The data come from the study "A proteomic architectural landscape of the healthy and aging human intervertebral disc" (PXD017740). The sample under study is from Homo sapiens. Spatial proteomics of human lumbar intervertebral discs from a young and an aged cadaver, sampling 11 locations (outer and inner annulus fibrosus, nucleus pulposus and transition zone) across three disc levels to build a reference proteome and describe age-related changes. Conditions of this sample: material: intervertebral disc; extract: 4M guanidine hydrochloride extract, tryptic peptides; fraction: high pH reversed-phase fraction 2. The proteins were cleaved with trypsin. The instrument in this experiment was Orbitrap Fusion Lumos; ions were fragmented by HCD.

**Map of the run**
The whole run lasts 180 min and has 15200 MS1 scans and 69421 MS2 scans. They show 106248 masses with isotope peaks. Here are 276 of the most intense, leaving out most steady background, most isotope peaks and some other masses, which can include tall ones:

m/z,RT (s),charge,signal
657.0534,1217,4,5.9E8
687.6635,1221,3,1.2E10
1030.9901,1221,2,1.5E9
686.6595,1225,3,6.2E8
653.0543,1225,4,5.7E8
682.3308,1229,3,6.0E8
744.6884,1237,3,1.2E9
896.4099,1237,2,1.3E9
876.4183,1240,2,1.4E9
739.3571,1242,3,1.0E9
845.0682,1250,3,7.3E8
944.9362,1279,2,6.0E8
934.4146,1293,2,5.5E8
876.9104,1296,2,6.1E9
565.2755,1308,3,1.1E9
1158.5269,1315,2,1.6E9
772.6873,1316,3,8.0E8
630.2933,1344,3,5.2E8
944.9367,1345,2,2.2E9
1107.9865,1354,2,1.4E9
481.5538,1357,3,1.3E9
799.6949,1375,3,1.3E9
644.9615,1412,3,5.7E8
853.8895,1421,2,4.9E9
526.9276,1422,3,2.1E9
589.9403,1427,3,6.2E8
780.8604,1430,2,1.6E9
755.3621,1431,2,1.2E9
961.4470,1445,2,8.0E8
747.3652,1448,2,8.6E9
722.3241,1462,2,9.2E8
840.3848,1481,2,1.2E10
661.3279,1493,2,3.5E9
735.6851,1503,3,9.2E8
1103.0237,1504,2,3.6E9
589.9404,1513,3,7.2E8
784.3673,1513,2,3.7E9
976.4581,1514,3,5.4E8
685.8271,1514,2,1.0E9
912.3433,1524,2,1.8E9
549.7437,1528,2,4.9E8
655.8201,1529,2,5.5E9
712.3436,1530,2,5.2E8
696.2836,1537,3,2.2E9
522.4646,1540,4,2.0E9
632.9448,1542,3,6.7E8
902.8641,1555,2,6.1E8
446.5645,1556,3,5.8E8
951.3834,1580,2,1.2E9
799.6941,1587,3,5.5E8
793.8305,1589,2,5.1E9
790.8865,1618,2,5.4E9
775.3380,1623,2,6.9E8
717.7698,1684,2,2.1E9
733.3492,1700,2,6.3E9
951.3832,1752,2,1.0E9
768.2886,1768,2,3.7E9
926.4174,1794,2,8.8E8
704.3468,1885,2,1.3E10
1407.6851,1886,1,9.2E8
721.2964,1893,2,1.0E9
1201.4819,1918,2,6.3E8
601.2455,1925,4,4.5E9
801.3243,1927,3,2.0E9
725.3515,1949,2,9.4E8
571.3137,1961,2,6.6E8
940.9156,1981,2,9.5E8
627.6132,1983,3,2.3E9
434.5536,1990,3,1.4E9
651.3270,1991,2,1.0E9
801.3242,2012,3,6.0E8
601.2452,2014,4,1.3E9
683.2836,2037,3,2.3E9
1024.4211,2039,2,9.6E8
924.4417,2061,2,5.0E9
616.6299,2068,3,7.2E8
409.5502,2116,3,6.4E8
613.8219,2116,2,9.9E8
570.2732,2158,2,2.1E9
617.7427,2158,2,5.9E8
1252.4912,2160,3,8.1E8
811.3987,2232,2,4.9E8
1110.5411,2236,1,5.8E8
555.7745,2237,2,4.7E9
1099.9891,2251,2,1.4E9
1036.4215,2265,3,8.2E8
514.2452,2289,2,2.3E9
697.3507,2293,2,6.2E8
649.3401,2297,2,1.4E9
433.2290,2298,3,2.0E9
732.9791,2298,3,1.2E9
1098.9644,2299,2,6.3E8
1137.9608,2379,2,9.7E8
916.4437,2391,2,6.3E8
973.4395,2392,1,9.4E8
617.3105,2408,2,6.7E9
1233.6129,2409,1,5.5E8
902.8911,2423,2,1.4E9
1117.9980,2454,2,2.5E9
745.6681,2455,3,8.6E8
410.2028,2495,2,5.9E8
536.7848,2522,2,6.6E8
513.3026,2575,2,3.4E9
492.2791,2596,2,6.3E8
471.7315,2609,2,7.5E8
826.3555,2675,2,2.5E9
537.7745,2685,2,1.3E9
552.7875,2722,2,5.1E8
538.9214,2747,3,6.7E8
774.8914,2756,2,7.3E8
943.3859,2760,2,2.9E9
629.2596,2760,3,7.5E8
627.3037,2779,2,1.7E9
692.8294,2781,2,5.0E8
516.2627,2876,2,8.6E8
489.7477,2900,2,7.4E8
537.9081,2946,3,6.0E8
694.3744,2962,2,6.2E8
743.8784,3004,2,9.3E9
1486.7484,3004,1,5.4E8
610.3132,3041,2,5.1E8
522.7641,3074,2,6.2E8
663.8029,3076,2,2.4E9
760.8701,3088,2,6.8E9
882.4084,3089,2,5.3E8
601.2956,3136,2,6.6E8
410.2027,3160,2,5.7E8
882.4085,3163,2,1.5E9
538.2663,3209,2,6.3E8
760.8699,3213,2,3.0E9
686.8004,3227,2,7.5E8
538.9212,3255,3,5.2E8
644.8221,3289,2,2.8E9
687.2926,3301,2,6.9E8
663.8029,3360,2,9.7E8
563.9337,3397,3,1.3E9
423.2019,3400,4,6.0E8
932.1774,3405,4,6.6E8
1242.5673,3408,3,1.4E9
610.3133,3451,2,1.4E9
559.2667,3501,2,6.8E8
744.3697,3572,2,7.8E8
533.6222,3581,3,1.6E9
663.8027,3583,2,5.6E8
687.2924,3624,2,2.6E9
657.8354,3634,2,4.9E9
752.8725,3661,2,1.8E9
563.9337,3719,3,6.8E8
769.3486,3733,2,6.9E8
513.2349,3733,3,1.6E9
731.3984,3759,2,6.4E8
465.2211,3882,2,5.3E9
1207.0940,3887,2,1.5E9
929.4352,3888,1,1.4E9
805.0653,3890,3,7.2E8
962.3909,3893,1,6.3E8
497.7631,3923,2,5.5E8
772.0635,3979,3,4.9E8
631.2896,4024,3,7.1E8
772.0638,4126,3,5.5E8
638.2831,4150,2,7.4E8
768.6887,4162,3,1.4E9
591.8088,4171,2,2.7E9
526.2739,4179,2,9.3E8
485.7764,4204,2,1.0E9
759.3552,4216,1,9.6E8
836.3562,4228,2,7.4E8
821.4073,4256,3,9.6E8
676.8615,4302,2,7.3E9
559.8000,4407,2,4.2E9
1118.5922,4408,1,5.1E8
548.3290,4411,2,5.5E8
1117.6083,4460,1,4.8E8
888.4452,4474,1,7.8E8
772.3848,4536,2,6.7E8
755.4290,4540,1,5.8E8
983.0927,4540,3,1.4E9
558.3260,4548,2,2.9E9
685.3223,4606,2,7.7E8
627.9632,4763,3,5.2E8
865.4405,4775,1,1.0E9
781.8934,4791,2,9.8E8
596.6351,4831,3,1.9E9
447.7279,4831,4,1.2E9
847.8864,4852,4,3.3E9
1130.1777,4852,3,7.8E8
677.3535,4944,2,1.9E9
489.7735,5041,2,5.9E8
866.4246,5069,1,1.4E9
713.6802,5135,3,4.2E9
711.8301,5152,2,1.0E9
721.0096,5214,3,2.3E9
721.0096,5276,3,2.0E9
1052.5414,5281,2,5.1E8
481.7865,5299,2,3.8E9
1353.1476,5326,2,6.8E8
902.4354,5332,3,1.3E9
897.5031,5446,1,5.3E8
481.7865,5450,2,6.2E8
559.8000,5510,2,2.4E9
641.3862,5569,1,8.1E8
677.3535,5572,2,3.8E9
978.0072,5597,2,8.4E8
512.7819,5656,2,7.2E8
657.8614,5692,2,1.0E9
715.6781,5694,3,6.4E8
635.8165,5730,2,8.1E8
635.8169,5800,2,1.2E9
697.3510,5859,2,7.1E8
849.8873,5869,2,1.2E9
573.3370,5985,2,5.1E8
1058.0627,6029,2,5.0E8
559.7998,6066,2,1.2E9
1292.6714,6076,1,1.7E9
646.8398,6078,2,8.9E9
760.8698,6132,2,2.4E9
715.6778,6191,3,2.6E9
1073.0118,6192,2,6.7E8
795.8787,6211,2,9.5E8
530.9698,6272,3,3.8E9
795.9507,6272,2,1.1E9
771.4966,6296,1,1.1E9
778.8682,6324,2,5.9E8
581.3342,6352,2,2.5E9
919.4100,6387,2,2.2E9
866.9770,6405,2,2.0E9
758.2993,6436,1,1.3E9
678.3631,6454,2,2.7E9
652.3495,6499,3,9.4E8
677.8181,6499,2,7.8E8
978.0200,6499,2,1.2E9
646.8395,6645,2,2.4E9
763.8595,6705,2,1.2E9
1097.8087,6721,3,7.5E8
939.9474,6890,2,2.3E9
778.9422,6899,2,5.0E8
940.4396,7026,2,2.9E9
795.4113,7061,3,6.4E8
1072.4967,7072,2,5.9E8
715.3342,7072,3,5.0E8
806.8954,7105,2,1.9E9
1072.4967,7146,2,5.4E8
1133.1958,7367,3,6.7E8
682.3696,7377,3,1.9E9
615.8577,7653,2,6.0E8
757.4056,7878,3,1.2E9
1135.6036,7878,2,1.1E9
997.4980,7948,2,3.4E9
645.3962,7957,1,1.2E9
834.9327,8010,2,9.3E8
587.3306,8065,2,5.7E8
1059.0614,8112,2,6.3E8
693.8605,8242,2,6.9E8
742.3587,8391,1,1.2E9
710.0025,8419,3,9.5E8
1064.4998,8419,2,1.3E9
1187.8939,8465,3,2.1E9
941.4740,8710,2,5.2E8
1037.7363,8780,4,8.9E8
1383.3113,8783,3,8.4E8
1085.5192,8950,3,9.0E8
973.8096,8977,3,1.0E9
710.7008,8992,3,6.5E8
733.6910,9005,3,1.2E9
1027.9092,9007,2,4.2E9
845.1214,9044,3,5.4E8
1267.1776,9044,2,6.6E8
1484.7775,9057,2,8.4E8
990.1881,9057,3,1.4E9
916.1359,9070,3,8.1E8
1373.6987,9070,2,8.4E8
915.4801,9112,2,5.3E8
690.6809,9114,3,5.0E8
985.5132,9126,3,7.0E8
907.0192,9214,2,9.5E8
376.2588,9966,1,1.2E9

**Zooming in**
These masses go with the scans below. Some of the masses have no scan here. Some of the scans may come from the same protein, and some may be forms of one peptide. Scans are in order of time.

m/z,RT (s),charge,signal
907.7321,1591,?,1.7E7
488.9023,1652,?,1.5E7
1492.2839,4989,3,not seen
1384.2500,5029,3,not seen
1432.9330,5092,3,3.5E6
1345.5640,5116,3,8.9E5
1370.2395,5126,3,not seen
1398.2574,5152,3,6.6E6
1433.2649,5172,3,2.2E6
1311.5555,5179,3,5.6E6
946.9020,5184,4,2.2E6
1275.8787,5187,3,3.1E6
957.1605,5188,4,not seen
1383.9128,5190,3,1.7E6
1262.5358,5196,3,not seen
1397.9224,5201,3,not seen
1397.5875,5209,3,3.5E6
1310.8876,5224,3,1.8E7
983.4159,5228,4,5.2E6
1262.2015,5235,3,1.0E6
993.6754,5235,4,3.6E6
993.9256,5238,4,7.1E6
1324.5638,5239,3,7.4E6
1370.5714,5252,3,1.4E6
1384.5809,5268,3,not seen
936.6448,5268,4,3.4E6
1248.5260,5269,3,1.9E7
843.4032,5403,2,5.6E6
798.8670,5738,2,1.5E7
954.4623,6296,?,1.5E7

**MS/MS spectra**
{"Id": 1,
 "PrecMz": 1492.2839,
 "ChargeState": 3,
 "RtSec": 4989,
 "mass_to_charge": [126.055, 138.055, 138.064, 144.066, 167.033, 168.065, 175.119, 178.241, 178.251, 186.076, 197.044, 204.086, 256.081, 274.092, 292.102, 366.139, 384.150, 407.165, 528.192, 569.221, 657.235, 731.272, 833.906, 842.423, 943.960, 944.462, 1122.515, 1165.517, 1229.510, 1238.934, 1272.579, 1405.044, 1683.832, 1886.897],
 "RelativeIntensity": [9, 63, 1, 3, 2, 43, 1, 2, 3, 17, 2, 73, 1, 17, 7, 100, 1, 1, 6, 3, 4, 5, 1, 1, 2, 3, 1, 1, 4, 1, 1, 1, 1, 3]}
Fragment ions: no ion series assigned
Best hit: unidentified

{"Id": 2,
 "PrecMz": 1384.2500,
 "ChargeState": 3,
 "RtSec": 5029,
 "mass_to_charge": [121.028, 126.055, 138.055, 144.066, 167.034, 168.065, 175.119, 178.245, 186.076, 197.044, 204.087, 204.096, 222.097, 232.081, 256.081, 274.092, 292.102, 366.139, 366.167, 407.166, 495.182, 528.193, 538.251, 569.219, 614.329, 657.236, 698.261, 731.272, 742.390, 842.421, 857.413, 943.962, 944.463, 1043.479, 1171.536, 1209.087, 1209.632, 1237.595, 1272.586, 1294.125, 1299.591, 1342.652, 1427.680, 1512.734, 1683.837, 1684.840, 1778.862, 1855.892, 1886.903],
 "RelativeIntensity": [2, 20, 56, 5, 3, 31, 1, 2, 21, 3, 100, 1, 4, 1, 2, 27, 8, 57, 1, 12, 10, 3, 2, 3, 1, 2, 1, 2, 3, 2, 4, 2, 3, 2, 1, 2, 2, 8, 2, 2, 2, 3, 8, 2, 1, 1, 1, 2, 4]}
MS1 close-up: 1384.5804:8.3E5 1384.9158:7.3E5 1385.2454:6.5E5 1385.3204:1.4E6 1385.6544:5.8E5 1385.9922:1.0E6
Fragment ions: 175.119 is y1, 614.329 is y4, 742.390 is y5, 857.413 is y6, 1043.479 is y8, 1171.536 is y9, 1272.586 is y10, 138.055 is oxonium HexNAc fragment, 144.066 is oxonium HexNAc fragment, 168.065 is oxonium HexNAc-2H2O, 186.076 is oxonium HexNAc-H2O, 204.087 is oxonium HexNAc, 366.139 is oxonium HexHexNAc, 528.193 is oxonium Hex2HexNAc, 842.421 is Y0++, 943.962 is Y1++, 1683.837 is Y0, 1886.903 is Y1, 944.463 is Y1++ isotope, 1684.840 is Y0 isotope
Best hit: LANLTQGEDQYYLR carrying about 2467 Da of N-glycan of unsettled composition (highly likely, 90%)

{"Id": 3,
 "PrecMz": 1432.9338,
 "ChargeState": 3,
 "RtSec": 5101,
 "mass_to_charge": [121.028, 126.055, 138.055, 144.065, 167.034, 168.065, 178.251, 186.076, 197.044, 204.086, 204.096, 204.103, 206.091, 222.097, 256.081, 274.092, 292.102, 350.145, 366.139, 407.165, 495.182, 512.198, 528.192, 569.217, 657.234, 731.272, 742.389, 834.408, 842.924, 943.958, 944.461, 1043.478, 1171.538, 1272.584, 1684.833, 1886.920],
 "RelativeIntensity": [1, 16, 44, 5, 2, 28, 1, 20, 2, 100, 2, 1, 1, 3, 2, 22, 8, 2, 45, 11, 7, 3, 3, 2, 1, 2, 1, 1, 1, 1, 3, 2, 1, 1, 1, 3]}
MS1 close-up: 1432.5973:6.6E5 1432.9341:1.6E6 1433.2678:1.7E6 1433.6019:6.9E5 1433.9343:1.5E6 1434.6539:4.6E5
Fragment ions: no ion series assigned
Best hit: unidentified

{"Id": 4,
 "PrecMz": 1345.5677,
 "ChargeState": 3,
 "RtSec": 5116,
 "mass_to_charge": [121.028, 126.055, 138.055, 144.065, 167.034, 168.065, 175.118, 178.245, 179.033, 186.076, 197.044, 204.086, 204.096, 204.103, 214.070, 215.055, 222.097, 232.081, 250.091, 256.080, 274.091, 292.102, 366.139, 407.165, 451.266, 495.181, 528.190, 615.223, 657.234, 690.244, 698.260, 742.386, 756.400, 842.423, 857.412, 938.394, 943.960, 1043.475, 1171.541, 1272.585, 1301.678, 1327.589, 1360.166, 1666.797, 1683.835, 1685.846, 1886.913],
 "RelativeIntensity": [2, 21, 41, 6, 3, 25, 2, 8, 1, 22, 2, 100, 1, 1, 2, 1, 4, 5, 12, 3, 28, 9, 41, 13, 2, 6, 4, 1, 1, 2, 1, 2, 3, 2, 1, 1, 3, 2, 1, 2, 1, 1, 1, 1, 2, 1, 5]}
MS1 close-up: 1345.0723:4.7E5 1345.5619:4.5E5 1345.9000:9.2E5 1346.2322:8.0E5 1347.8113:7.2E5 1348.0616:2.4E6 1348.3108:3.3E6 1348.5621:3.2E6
Fragment ions: 175.118 is y1, 451.266 is y3, 742.386 is y5, 857.412 is y6, 1043.475 is y8, 1171.541 is y9, 1272.585 is y10, 138.055 is oxonium HexNAc fragment, 144.065 is oxonium HexNAc fragment, 168.065 is oxonium HexNAc-2H2O, 186.076 is oxonium HexNAc-H2O, 204.086 is oxonium HexNAc, 274.091 is oxonium NeuAc-H2O, 292.102 is oxonium NeuAc, 366.139 is oxonium HexHexNAc, 528.190 is oxonium Hex2HexNAc, 657.234 is oxonium HexHexNAcNeuAc, 842.423 is Y0++, 943.960 is Y1++, 1683.835 is Y0, 1886.913 is Y1
Best hit: LANLTQGEDQYYLR plus an N-glycan near 2351 Da; its composition is open (highly likely, 90%)

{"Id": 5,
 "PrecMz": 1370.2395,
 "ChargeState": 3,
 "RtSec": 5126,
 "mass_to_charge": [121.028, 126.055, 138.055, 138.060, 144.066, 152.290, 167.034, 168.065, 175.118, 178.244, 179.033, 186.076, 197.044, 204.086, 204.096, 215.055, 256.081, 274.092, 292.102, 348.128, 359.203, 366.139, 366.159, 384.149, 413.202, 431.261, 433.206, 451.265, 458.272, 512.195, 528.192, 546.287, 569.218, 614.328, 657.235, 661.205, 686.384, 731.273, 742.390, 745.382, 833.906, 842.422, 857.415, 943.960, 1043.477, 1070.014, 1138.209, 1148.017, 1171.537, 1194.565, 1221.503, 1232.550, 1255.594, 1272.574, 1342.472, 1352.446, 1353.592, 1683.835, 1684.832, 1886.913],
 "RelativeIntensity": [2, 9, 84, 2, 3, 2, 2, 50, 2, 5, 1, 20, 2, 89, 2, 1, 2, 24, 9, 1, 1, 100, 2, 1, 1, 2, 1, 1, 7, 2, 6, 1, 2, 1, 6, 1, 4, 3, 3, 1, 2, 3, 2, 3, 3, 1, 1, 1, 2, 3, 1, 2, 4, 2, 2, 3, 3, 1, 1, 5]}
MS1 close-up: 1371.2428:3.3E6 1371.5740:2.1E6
Fragment ions: 175.118 is y1, 451.265 is y3, 614.328 is y4, 742.390 is y5, 857.415 is y6, 1043.477 is y8, 1171.537 is y9, 1272.574 is y10, 138.055 is oxonium HexNAc fragment, 144.066 is oxonium HexNAc fragment, 168.065 is oxonium HexNAc-2H2O, 186.076 is oxonium HexNAc-H2O, 204.086 is oxonium HexNAc, 274.092 is oxonium NeuAc-H2O, 292.102 is oxonium NeuAc, 366.139 is oxonium HexHexNAc, 512.195 is oxonium HexHexNAcFuc, 528.192 is oxonium Hex2HexNAc, 657.235 is oxonium HexHexNAcNeuAc, 842.422 is Y0++, 943.960 is Y1++, 1683.835 is Y0, 1886.913 is Y1, 1684.832 is Y0 isotope
Best hit: LAN(HexNAc5Hex6Fuc1NeuAc1)LTQGEDQYYLR (highly likely, 90%)

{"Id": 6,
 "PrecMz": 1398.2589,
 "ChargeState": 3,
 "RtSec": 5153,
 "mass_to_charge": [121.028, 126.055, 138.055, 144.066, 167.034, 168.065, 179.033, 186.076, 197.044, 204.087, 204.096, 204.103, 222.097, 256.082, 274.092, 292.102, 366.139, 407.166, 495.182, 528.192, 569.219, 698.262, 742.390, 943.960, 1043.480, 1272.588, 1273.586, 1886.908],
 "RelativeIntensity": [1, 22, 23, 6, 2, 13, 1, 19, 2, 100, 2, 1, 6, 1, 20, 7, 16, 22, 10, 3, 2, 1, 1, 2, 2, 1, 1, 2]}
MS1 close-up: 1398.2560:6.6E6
Fragment ions: no ion series assigned
Best hit: unassigned

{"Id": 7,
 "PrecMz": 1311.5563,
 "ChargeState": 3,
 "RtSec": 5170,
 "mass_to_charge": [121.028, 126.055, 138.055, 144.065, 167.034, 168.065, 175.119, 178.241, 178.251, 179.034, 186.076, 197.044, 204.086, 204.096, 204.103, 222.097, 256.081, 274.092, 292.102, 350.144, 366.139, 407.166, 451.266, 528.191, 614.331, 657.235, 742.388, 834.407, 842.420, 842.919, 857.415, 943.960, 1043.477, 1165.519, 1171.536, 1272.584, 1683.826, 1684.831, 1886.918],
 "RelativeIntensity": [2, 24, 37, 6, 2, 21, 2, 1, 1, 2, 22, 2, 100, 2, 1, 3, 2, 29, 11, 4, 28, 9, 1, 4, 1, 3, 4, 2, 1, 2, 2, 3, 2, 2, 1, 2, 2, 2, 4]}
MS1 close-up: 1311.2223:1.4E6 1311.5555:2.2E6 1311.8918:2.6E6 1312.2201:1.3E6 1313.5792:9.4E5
Fragment ions: 175.119 is y1, 451.266 is y3, 614.331 is y4, 742.388 is y5, 857.415 is y6, 1043.477 is y8, 1171.536 is y9, 1272.584 is y10, 138.055 is oxonium HexNAc fragment, 144.065 is oxonium HexNAc fragment, 168.065 is oxonium HexNAc-2H2O, 186.076 is oxonium HexNAc-H2O, 204.086 is oxonium HexNAc, 274.092 is oxonium NeuAc-H2O, 292.102 is oxonium NeuAc, 366.139 is oxonium HexHexNAc, 528.191 is oxonium Hex2HexNAc, 657.235 is oxonium HexHexNAcNeuAc, 842.420 is Y0++, 943.960 is Y1++, 1683.826 is Y0, 1886.918 is Y1, 842.919 is Y0++ isotope, 1684.831 is Y0 isotope
Best hit: LANLTQGEDQYYLR carrying about 2247 Da of N-glycan of unsettled composition, taking the precursor as the M+2 isotope peak (highly likely, 90%)

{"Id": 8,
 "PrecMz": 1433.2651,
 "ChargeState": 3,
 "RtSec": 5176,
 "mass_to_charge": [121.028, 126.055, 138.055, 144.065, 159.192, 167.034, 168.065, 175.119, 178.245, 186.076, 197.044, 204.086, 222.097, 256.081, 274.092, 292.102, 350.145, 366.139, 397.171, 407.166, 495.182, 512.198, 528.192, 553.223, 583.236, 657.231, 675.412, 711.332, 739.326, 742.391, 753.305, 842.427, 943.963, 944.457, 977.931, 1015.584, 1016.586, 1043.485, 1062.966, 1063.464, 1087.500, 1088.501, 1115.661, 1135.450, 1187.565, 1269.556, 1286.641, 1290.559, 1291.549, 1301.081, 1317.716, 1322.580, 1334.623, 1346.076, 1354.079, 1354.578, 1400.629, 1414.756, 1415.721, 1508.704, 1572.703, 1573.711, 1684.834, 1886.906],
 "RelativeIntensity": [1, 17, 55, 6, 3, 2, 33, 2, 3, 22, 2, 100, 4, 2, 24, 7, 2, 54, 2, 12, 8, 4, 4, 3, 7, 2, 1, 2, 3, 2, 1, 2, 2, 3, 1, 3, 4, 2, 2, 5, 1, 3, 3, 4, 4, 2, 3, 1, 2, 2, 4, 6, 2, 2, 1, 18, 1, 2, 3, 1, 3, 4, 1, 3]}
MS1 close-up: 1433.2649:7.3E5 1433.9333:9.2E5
Fragment ions: 175.119 is y1, 742.391 is y5, 1043.485 is y8, 138.055 is oxonium HexNAc fragment, 144.065 is oxonium HexNAc fragment, 168.065 is oxonium HexNAc-2H2O, 186.076 is oxonium HexNAc-H2O, 204.086 is oxonium HexNAc, 274.092 is oxonium NeuAc-H2O, 292.102 is oxonium NeuAc, 366.139 is oxonium HexHexNAc, 512.198 is oxonium HexHexNAcFuc, 528.192 is oxonium Hex2HexNAc, 657.231 is oxonium HexHexNAcNeuAc, 842.427 is Y0++, 943.963 is Y1++, 1886.906 is Y1, 944.457 is Y1++ isotope
Best hit: LANLTQGEDQYYLR plus an N-glycan near 2612 Da; its composition is open, taking the precursor as the M+2 isotope peak (highly likely, 90%)

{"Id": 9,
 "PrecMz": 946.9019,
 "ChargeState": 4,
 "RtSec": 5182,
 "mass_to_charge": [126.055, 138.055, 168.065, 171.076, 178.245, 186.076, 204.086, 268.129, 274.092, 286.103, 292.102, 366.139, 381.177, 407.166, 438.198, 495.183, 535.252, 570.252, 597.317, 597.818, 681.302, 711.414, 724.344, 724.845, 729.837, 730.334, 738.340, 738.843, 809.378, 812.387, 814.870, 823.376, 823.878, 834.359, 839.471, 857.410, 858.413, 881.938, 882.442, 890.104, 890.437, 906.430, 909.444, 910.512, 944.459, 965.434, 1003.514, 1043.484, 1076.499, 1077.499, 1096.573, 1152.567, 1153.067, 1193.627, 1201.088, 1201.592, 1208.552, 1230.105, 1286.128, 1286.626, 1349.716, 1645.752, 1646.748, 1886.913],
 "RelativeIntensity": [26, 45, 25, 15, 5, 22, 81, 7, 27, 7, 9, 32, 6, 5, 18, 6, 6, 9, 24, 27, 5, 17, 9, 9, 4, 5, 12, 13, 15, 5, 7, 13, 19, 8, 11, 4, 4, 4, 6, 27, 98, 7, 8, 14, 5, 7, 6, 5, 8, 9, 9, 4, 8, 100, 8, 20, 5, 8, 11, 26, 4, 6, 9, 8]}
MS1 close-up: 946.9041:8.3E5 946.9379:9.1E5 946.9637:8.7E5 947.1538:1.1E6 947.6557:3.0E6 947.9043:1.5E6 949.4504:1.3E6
Fragment ions: no ion series assigned
Best hit: unidentified

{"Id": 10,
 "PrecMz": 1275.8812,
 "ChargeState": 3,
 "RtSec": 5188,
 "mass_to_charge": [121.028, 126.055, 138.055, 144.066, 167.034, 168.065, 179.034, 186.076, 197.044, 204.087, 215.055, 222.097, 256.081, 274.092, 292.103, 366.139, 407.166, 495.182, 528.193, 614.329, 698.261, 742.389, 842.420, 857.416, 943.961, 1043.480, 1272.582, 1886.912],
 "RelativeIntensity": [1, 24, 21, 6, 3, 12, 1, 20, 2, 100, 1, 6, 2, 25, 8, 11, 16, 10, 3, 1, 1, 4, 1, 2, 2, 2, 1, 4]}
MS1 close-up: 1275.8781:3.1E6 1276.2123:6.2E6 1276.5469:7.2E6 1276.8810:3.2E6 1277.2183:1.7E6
Fragment ions: 614.329 is y4, 742.389 is y5, 857.416 is y6, 1043.480 is y8, 1272.582 is y10, 138.055 is oxonium HexNAc fragment, 144.066 is oxonium HexNAc fragment, 168.065 is oxonium HexNAc-2H2O, 186.076 is oxonium HexNAc-H2O, 204.087 is oxonium HexNAc, 274.092 is oxonium NeuAc-H2O, 292.103 is oxonium NeuAc, 366.139 is oxonium HexHexNAc, 528.193 is oxonium Hex2HexNAc, 842.420 is Y0++, 943.961 is Y1++, 1886.912 is Y1
Best hit: LANLTQGEDQYYLR carrying about 2142 Da of N-glycan of unsettled composition (highly likely, 90%)

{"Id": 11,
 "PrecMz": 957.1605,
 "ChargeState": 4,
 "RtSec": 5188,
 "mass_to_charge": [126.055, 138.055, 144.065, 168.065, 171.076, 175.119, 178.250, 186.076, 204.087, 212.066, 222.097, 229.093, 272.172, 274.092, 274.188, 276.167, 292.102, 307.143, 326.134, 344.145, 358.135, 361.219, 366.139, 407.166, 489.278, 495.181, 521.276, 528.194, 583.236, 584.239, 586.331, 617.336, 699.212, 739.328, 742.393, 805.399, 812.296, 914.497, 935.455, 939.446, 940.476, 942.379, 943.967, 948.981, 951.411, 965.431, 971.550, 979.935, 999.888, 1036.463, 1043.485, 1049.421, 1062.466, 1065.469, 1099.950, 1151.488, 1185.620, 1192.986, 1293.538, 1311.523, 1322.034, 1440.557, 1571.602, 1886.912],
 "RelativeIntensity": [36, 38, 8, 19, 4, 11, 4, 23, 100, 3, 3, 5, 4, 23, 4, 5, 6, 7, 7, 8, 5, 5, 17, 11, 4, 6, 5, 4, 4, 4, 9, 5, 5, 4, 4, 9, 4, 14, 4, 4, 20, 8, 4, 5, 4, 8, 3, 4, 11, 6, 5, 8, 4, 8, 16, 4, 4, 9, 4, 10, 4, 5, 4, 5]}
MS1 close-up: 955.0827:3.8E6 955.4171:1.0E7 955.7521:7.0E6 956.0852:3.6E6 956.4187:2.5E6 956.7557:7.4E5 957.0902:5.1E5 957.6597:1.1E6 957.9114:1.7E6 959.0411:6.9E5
Fragment ions: no ion series assigned
Best hit: unassigned

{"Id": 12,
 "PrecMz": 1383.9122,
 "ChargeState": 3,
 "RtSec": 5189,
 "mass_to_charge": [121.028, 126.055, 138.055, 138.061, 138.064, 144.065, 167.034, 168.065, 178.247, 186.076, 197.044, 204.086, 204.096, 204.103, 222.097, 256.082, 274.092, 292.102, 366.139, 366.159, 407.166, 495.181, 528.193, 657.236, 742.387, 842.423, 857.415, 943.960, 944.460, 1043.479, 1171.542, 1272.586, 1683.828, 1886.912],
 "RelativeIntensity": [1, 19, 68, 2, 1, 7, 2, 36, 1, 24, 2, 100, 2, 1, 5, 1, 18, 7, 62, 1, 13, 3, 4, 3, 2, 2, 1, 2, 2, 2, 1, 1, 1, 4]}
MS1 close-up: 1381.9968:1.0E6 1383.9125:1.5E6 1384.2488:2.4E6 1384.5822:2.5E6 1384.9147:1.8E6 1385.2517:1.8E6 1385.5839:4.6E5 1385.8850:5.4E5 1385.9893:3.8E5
Fragment ions: 742.387 is y5, 857.415 is y6, 1043.479 is y8, 1171.542 is y9, 1272.586 is y10, 138.055 is oxonium HexNAc fragment, 144.065 is oxonium HexNAc fragment, 168.065 is oxonium HexNAc-2H2O, 186.076 is oxonium HexNAc-H2O, 204.086 is oxonium HexNAc, 274.092 is oxonium NeuAc-H2O, 292.102 is oxonium NeuAc, 366.139 is oxonium HexHexNAc, 528.193 is oxonium Hex2HexNAc, 657.236 is oxonium HexHexNAcNeuAc, 842.423 is Y0++, 943.960 is Y1++, 1683.828 is Y0, 1886.912 is Y1, 944.460 is Y1++ isotope
Best hit: LANLTQGEDQYYLR with an N-glycan of about 2466 Da, composition not settled (highly likely, 90%)

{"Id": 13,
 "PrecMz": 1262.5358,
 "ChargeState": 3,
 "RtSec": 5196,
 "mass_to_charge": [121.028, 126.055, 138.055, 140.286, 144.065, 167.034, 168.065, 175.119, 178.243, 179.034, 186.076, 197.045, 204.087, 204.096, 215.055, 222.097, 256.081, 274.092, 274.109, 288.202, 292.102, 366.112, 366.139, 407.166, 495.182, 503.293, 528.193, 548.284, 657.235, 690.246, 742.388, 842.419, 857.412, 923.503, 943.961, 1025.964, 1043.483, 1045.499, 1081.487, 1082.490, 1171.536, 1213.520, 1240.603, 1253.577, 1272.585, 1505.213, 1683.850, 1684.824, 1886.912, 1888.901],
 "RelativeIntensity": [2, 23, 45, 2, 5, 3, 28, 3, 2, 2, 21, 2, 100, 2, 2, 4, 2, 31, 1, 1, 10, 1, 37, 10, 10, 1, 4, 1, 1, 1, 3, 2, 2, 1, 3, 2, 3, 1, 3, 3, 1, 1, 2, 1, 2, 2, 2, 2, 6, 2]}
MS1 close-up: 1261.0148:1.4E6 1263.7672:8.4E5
Fragment ions: 175.119 is y1, 288.202 is y2, 742.388 is y5, 857.412 is y6, 1043.483 is y8, 1171.536 is y9, 1272.585 is y10, 138.055 is oxonium HexNAc fragment, 144.065 is oxonium HexNAc fragment, 168.065 is oxonium HexNAc-2H2O, 186.076 is oxonium HexNAc-H2O, 204.087 is oxonium HexNAc, 366.139 is oxonium HexHexNAc, 528.193 is oxonium Hex2HexNAc, 842.419 is Y0++, 943.961 is Y1++, 1045.499 is Y2++, 1886.912 is Y1
Best hit: LANLTQGEDQYYLR plus an N-glycan near 2102 Da; its composition is open (highly likely, 90%)

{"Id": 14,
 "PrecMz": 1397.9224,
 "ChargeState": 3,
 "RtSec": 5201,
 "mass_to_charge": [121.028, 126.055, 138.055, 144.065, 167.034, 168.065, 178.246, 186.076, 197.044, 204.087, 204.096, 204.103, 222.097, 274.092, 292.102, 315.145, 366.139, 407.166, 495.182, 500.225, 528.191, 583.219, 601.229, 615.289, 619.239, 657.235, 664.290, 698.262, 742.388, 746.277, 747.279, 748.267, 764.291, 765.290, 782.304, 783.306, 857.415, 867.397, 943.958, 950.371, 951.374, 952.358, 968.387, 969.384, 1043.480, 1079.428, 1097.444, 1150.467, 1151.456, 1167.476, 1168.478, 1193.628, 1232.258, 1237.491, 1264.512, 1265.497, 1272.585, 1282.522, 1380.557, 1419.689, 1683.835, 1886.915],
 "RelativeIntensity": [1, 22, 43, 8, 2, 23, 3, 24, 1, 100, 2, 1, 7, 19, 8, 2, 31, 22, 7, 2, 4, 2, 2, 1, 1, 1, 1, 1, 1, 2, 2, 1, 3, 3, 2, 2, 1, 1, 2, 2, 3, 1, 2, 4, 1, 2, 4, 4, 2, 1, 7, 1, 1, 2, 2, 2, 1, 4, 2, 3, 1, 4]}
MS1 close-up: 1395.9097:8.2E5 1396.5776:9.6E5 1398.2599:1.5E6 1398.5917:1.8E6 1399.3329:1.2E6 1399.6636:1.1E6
Fragment ions: 742.388 is y5, 857.415 is y6, 1043.480 is y8, 1272.585 is y10, 138.055 is oxonium HexNAc fragment, 144.065 is oxonium HexNAc fragment, 168.065 is oxonium HexNAc-2H2O, 186.076 is oxonium HexNAc-H2O, 204.087 is oxonium HexNAc, 366.139 is oxonium HexHexNAc, 528.191 is oxonium Hex2HexNAc, 943.958 is Y1++, 1683.835 is Y0, 1886.915 is Y1
Best hit: LANLTQGEDQYYLR carrying about 2508 Da of N-glycan of unsettled composition (highly likely, 90%)

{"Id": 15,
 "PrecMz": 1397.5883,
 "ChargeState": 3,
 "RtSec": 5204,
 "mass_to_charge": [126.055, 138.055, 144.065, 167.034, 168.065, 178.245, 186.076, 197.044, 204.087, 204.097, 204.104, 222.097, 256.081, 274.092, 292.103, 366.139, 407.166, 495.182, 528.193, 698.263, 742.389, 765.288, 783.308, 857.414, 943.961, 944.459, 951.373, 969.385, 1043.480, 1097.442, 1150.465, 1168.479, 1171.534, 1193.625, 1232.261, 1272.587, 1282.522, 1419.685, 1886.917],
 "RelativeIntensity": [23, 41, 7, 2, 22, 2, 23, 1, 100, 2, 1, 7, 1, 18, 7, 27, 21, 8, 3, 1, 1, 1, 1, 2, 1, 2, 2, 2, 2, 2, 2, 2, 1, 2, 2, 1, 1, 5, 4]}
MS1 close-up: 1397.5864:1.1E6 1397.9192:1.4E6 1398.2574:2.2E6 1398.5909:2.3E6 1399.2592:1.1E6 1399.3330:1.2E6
Fragment ions: no ion series assigned
Best hit: none found

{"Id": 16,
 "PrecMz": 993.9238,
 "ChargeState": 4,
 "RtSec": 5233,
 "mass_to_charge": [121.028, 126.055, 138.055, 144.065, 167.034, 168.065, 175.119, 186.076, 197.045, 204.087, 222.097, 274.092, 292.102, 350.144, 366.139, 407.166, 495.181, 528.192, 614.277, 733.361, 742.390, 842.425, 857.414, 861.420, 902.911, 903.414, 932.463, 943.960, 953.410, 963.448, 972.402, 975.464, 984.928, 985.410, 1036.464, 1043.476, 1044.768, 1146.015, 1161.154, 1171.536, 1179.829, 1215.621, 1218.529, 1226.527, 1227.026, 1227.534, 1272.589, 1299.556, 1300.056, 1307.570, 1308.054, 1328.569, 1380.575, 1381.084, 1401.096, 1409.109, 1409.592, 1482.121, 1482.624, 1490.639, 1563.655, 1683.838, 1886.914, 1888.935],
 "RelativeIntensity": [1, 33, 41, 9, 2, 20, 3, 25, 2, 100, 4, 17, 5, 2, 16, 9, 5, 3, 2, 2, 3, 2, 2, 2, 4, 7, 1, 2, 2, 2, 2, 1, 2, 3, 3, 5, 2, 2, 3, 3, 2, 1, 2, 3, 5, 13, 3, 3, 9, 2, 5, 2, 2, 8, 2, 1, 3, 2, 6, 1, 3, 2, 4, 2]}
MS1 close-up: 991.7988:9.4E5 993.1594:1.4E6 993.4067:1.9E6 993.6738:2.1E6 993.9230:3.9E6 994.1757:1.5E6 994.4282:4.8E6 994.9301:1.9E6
Fragment ions: 175.119 is y1, 742.390 is y5, 857.414 is y6, 1043.476 is y8, 1171.536 is y9, 1272.589 is y10, 138.055 is oxonium HexNAc fragment, 144.065 is oxonium HexNAc fragment, 168.065 is oxonium HexNAc-2H2O, 186.076 is oxonium HexNAc-H2O, 204.087 is oxonium HexNAc, 274.092 is oxonium NeuAc-H2O, 292.102 is oxonium NeuAc, 366.139 is oxonium HexHexNAc, 528.192 is oxonium Hex2HexNAc, 842.425 is Y0++, 943.960 is Y1++, 1683.838 is Y0, 1886.914 is Y1
Best hit: LANLTQGEDQYYLR with an N-glycan of about 2288 Da, composition not settled, taking the precursor as the M+1 isotope peak (highly likely, 90%)

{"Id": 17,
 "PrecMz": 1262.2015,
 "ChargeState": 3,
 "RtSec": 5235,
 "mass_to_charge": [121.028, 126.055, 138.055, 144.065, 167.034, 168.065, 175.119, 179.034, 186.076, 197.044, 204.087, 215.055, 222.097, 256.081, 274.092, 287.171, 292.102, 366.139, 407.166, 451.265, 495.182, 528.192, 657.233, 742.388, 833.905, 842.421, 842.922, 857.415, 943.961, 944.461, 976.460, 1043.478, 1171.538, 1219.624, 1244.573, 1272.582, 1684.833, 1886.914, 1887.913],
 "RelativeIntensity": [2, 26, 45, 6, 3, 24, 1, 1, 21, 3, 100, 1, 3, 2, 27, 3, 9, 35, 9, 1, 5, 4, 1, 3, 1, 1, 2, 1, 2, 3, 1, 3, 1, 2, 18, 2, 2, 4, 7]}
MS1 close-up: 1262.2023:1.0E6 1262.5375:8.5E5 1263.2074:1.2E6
Fragment ions: 175.119 is y1, 451.265 is y3, 742.388 is y5, 857.415 is y6, 1043.478 is y8, 1171.538 is y9, 1272.582 is y10, 138.055 is oxonium HexNAc fragment, 144.065 is oxonium HexNAc fragment, 168.065 is oxonium HexNAc-2H2O, 186.076 is oxonium HexNAc-H2O, 204.087 is oxonium HexNAc, 274.092 is oxonium NeuAc-H2O, 292.102 is oxonium NeuAc, 366.139 is oxonium HexHexNAc, 528.192 is oxonium Hex2HexNAc, 657.233 is oxonium HexHexNAcNeuAc, 842.421 is Y0++, 943.961 is Y1++, 1886.914 is Y1, 842.922 is Y0++ isotope, 944.461 is Y1++ isotope, 1887.913 is Y1 isotope
Best hit: LANLTQGEDQYYLR with an N-glycan of about 2101 Da, composition not settled (highly likely, 90%)

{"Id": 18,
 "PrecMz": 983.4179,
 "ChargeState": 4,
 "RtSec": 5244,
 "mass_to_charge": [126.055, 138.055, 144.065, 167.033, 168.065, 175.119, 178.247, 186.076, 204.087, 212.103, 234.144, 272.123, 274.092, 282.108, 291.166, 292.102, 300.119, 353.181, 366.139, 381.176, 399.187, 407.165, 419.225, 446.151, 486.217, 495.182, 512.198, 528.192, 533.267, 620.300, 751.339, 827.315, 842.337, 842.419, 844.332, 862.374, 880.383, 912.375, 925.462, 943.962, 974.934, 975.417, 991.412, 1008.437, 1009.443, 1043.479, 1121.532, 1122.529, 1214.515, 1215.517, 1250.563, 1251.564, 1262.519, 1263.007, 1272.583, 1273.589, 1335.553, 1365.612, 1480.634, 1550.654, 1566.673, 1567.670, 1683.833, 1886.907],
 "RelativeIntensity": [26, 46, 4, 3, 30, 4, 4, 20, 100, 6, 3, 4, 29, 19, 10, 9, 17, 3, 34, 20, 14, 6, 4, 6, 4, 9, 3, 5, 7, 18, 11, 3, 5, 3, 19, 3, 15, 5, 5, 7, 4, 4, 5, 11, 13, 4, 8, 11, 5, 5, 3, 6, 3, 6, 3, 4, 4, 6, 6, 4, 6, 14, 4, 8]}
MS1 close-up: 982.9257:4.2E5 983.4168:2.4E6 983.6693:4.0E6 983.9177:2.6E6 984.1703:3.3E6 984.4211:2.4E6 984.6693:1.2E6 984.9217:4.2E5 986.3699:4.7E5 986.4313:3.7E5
Fragment ions: 175.119 is y1, 1043.479 is y8, 1272.583 is y10, 138.055 is oxonium HexNAc fragment, 144.065 is oxonium HexNAc fragment, 168.065 is oxonium HexNAc-2H2O, 186.076 is oxonium HexNAc-H2O, 204.087 is oxonium HexNAc, 274.092 is oxonium NeuAc-H2O, 292.102 is oxonium NeuAc, 366.139 is oxonium HexHexNAc, 512.198 is oxonium HexHexNAcFuc, 528.192 is oxonium Hex2HexNAc, 751.339 is Y3+++, 842.419 is Y0++, 943.962 is Y1++, 1683.833 is Y0, 1886.907 is Y1, 1273.589 is y10 isotope
Best hit: LANLTQGEDQYYLR, glycosylated (about 2247 Da of glycan, composition uncertain) (highly likely, 90%)

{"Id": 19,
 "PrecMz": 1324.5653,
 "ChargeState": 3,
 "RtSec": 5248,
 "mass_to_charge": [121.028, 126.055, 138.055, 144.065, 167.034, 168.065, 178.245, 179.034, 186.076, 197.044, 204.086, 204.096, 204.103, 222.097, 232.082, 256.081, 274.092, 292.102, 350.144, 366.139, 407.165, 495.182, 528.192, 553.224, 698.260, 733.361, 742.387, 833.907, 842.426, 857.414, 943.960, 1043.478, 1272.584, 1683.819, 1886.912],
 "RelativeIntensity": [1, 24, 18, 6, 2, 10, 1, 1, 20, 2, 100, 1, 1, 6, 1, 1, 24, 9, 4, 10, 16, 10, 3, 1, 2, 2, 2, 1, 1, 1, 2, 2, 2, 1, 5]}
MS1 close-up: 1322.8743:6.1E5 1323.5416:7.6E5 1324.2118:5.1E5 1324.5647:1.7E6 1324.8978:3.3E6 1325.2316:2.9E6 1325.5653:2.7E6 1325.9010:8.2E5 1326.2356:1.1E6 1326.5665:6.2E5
Fragment ions: 742.387 is y5, 857.414 is y6, 1043.478 is y8, 1272.584 is y10, 138.055 is oxonium HexNAc fragment, 144.065 is oxonium HexNAc fragment, 168.065 is oxonium HexNAc-2H2O, 186.076 is oxonium HexNAc-H2O, 204.086 is oxonium HexNAc, 274.092 is oxonium NeuAc-H2O, 292.102 is oxonium NeuAc, 366.139 is oxonium HexHexNAc, 528.192 is oxonium Hex2HexNAc, 842.426 is Y0++, 943.960 is Y1++, 1683.819 is Y0, 1886.912 is Y1
Best hit: LANLTQGEDQYYLR carrying about 2288 Da of N-glycan of unsettled composition (highly likely, 90%)

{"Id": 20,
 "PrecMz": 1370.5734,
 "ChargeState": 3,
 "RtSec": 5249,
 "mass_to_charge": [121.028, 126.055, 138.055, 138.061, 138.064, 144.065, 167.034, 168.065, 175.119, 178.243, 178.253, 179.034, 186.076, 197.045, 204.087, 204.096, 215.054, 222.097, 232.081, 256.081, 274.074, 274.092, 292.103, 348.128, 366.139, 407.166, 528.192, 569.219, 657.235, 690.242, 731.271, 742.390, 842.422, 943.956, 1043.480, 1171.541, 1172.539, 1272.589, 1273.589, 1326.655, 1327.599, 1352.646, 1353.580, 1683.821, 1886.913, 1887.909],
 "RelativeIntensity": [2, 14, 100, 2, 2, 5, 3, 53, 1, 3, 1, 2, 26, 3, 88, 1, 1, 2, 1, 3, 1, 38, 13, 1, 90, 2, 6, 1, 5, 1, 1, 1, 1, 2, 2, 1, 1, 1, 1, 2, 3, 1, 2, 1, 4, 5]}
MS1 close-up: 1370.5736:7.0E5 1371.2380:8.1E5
Fragment ions: 175.119 is y1, 742.390 is y5, 1043.480 is y8, 1171.541 is y9, 1272.589 is y10, 138.055 is oxonium HexNAc fragment, 144.065 is oxonium HexNAc fragment, 168.065 is oxonium HexNAc-2H2O, 186.076 is oxonium HexNAc-H2O, 204.087 is oxonium HexNAc, 366.139 is oxonium HexHexNAc, 528.192 is oxonium Hex2HexNAc, 842.422 is Y0++, 943.956 is Y1++, 1886.913 is Y1, 1172.539 is y9 isotope, 1273.589 is y10 isotope, 1887.909 is Y1 isotope
Best hit: LANLTQGEDQYYLR, glycosylated (about 2426 Da of glycan, composition uncertain) (highly likely, 90%)

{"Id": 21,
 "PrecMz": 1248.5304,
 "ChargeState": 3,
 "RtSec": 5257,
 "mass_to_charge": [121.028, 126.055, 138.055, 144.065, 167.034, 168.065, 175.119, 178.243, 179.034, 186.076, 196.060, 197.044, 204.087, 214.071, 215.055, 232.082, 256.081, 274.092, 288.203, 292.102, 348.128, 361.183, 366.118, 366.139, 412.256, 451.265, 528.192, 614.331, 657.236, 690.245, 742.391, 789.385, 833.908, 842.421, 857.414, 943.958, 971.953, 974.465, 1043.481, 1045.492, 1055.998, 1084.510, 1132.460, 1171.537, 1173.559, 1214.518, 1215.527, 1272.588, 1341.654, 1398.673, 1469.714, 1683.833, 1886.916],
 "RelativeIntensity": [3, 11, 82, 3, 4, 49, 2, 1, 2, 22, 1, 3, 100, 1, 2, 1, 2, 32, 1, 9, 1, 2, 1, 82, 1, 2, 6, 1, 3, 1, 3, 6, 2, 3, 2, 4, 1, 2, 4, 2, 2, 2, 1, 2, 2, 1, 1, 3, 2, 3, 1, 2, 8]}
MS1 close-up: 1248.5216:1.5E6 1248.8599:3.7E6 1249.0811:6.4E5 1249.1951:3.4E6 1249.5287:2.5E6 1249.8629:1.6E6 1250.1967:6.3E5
Fragment ions: 175.119 is y1, 288.203 is y2, 451.265 is y3, 614.331 is y4, 742.391 is y5, 857.414 is y6, 1043.481 is y8, 1171.537 is y9, 1272.588 is y10, 412.256 is b4, 138.055 is oxonium HexNAc fragment, 144.065 is oxonium HexNAc fragment, 168.065 is oxonium HexNAc-2H2O, 186.076 is oxonium HexNAc-H2O, 204.087 is oxonium HexNAc, 274.092 is oxonium NeuAc-H2O, 292.102 is oxonium NeuAc, 366.139 is oxonium HexHexNAc, 528.192 is oxonium Hex2HexNAc, 657.236 is oxonium HexHexNAcNeuAc, 842.421 is Y0++, 943.958 is Y1++, 1045.492 is Y2++, 1683.833 is Y0, 1886.916 is Y1
Best hit: LANLTQGEDQYYLR plus an N-glycan near 2060 Da; its composition is open (highly likely, 90%)

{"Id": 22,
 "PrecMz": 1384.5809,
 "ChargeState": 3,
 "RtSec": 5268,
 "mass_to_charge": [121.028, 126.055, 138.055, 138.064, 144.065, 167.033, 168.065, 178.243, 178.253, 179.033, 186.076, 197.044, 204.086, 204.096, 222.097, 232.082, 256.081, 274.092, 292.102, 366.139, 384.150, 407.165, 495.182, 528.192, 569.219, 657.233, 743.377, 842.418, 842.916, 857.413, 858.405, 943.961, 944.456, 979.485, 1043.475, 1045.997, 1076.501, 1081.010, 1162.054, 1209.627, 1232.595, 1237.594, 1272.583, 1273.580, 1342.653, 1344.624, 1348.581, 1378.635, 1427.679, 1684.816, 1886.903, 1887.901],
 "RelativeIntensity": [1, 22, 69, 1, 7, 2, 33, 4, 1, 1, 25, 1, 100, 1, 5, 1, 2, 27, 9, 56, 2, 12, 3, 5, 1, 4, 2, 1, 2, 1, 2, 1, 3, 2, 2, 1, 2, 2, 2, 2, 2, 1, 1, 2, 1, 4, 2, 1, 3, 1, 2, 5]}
Fragment ions: 857.413 is y6, 1043.475 is y8, 1272.583 is y10, 1378.635 is b12-H2O, 138.055 is oxonium HexNAc fragment, 144.065 is oxonium HexNAc fragment, 168.065 is oxonium HexNAc-2H2O, 186.076 is oxonium HexNAc-H2O, 204.086 is oxonium HexNAc, 366.139 is oxonium HexHexNAc, 528.192 is oxonium Hex2HexNAc, 842.418 is Y0++, 943.961 is Y1++, 1886.903 is Y1, 842.916 is Y0++ isotope, 1273.580 is y10 isotope, 1887.901 is Y1 isotope
Best hit: LANLTQGEDQYYLR with an N-glycan of about 2467 Da, composition not settled, taking the precursor as the M+1 isotope peak (highly likely, 90%)

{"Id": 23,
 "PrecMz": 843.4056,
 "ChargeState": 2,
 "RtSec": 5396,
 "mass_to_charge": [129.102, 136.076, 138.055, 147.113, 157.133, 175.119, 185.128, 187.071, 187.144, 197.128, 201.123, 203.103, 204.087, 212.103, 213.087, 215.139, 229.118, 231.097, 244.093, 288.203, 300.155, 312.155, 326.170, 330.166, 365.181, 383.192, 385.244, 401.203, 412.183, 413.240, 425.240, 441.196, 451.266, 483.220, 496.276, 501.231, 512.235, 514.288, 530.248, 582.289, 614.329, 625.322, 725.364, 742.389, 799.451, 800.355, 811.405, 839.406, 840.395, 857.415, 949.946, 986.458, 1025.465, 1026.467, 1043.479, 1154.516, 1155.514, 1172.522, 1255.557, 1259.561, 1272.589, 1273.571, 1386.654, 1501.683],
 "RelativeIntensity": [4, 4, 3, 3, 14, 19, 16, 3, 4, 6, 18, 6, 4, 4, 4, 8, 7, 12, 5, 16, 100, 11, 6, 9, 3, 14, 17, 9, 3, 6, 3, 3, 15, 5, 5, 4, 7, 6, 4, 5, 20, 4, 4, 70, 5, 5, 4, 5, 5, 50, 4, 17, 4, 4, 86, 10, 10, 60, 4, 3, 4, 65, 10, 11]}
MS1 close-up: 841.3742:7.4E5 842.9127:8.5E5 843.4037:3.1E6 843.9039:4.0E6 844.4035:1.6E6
Fragment ions: 175.119 is y1, 288.203 is y2, 451.266 is y3, 614.329 is y4, 742.389 is y5, 857.415 is y6, 986.458 is y7, 1043.479 is y8, 1172.522 is y9, 1273.571 is y10, 1386.654 is y11, 1501.683 is y12, 185.128 is b2, 300.155 is b3, 413.240 is b4, 514.288 is b5, 725.364 is y5-NH3, 839.406 is y6-H2O, 840.395 is y6-NH3, 1025.465 is y8-H2O, 1154.516 is y9-H2O, 1255.557 is y10-H2O, 496.276 is b5-H2O, 625.322 is b6-H2O, 157.133 is a2, 385.244 is a4, 187.071 is internal AN(deam), 187.144 is internal LT-CO, 197.128 is internal LT-H2O, 201.123 is internal N(deam)L-CO, 203.103 is internal TQ(deam)-CO, 213.087 is internal TQ(deam)-H2O, 215.139 is internal LT, 229.118 is internal N(deam)L, 231.097 is internal TQ(deam), 244.093 is internal DQ, 312.155 is internal N(deam)LT-H2O, 330.166 is internal N(deam)LT, 401.203 is internal AN(deam)LT, 136.076 is immonium Y, 1026.467 is y8-H2O isotope, 1155.514 is y9-H2O isotope
Best hit: LAN(deam)LTQ(deam)GEDQYYLR (almost certain, 99%)

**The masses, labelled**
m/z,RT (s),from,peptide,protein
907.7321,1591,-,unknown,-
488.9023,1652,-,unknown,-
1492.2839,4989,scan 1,unknown,-
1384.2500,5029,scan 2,LANLTQGEDQYYLR carrying about 2467 Da of N-glycan of unsettled composition,CLU
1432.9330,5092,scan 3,unknown,-
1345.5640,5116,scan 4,LANLTQGEDQYYLR plus an N-glycan near 2351 Da; its composition is open,CLU
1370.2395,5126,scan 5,LAN(HexNAc5Hex6Fuc1NeuAc1)LTQGEDQYYLR,CLU
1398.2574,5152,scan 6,unknown,-
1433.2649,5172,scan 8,"LANLTQGEDQYYLR plus an N-glycan near 2612 Da; its composition is open, taking the precursor as the M+2 isotope peak",CLU
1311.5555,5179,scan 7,"LANLTQGEDQYYLR carrying about 2247 Da of N-glycan of unsettled composition, taking the precursor as the M+2 isotope peak",CLU
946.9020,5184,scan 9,unknown,-
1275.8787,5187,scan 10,LANLTQGEDQYYLR carrying about 2142 Da of N-glycan of unsettled composition,CLU
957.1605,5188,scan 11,unknown,-
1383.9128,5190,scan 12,LANLTQGEDQYYLR plus an N-glycan near 2466 Da; its composition is open,CLU
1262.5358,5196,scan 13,"LANLTQGEDQYYLR, glycosylated (about 2102 Da of glycan, composition uncertain)",CLU
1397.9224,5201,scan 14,"LANLTQGEDQYYLR with an N-glycan of about 2508 Da, composition not settled",CLU
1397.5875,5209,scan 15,unknown,-
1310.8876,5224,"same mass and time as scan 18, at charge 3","LANLTQGEDQYYLR with an N-glycan of about 2247 Da, composition not settled",CLU
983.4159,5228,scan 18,LANLTQGEDQYYLR carrying about 2247 Da of N-glycan of unsettled composition,CLU
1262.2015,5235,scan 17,"LANLTQGEDQYYLR with an N-glycan of about 2101 Da, composition not settled",CLU
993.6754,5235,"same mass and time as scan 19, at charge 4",LANLTQGEDQYYLR plus an N-glycan near 2288 Da; its composition is open,CLU
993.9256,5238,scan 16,"LANLTQGEDQYYLR with an N-glycan of about 2288 Da, composition not settled, taking the precursor as the M+1 isotope peak",CLU
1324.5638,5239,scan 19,LANLTQGEDQYYLR plus an N-glycan near 2288 Da; its composition is open,CLU
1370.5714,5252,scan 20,"LANLTQGEDQYYLR with an N-glycan of about 2426 Da, composition not settled",CLU
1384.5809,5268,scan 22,"LANLTQGEDQYYLR with an N-glycan of about 2467 Da, composition not settled, taking the precursor as the M+1 isotope peak",CLU
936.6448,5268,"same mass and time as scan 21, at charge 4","LANLTQGEDQYYLR with an N-glycan of about 2060 Da, composition not settled",CLU
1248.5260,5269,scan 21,"LANLTQGEDQYYLR with an N-glycan of about 2060 Da, composition not settled",CLU
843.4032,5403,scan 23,LAN(deam)LTQ(deam)GEDQYYLR,CLU
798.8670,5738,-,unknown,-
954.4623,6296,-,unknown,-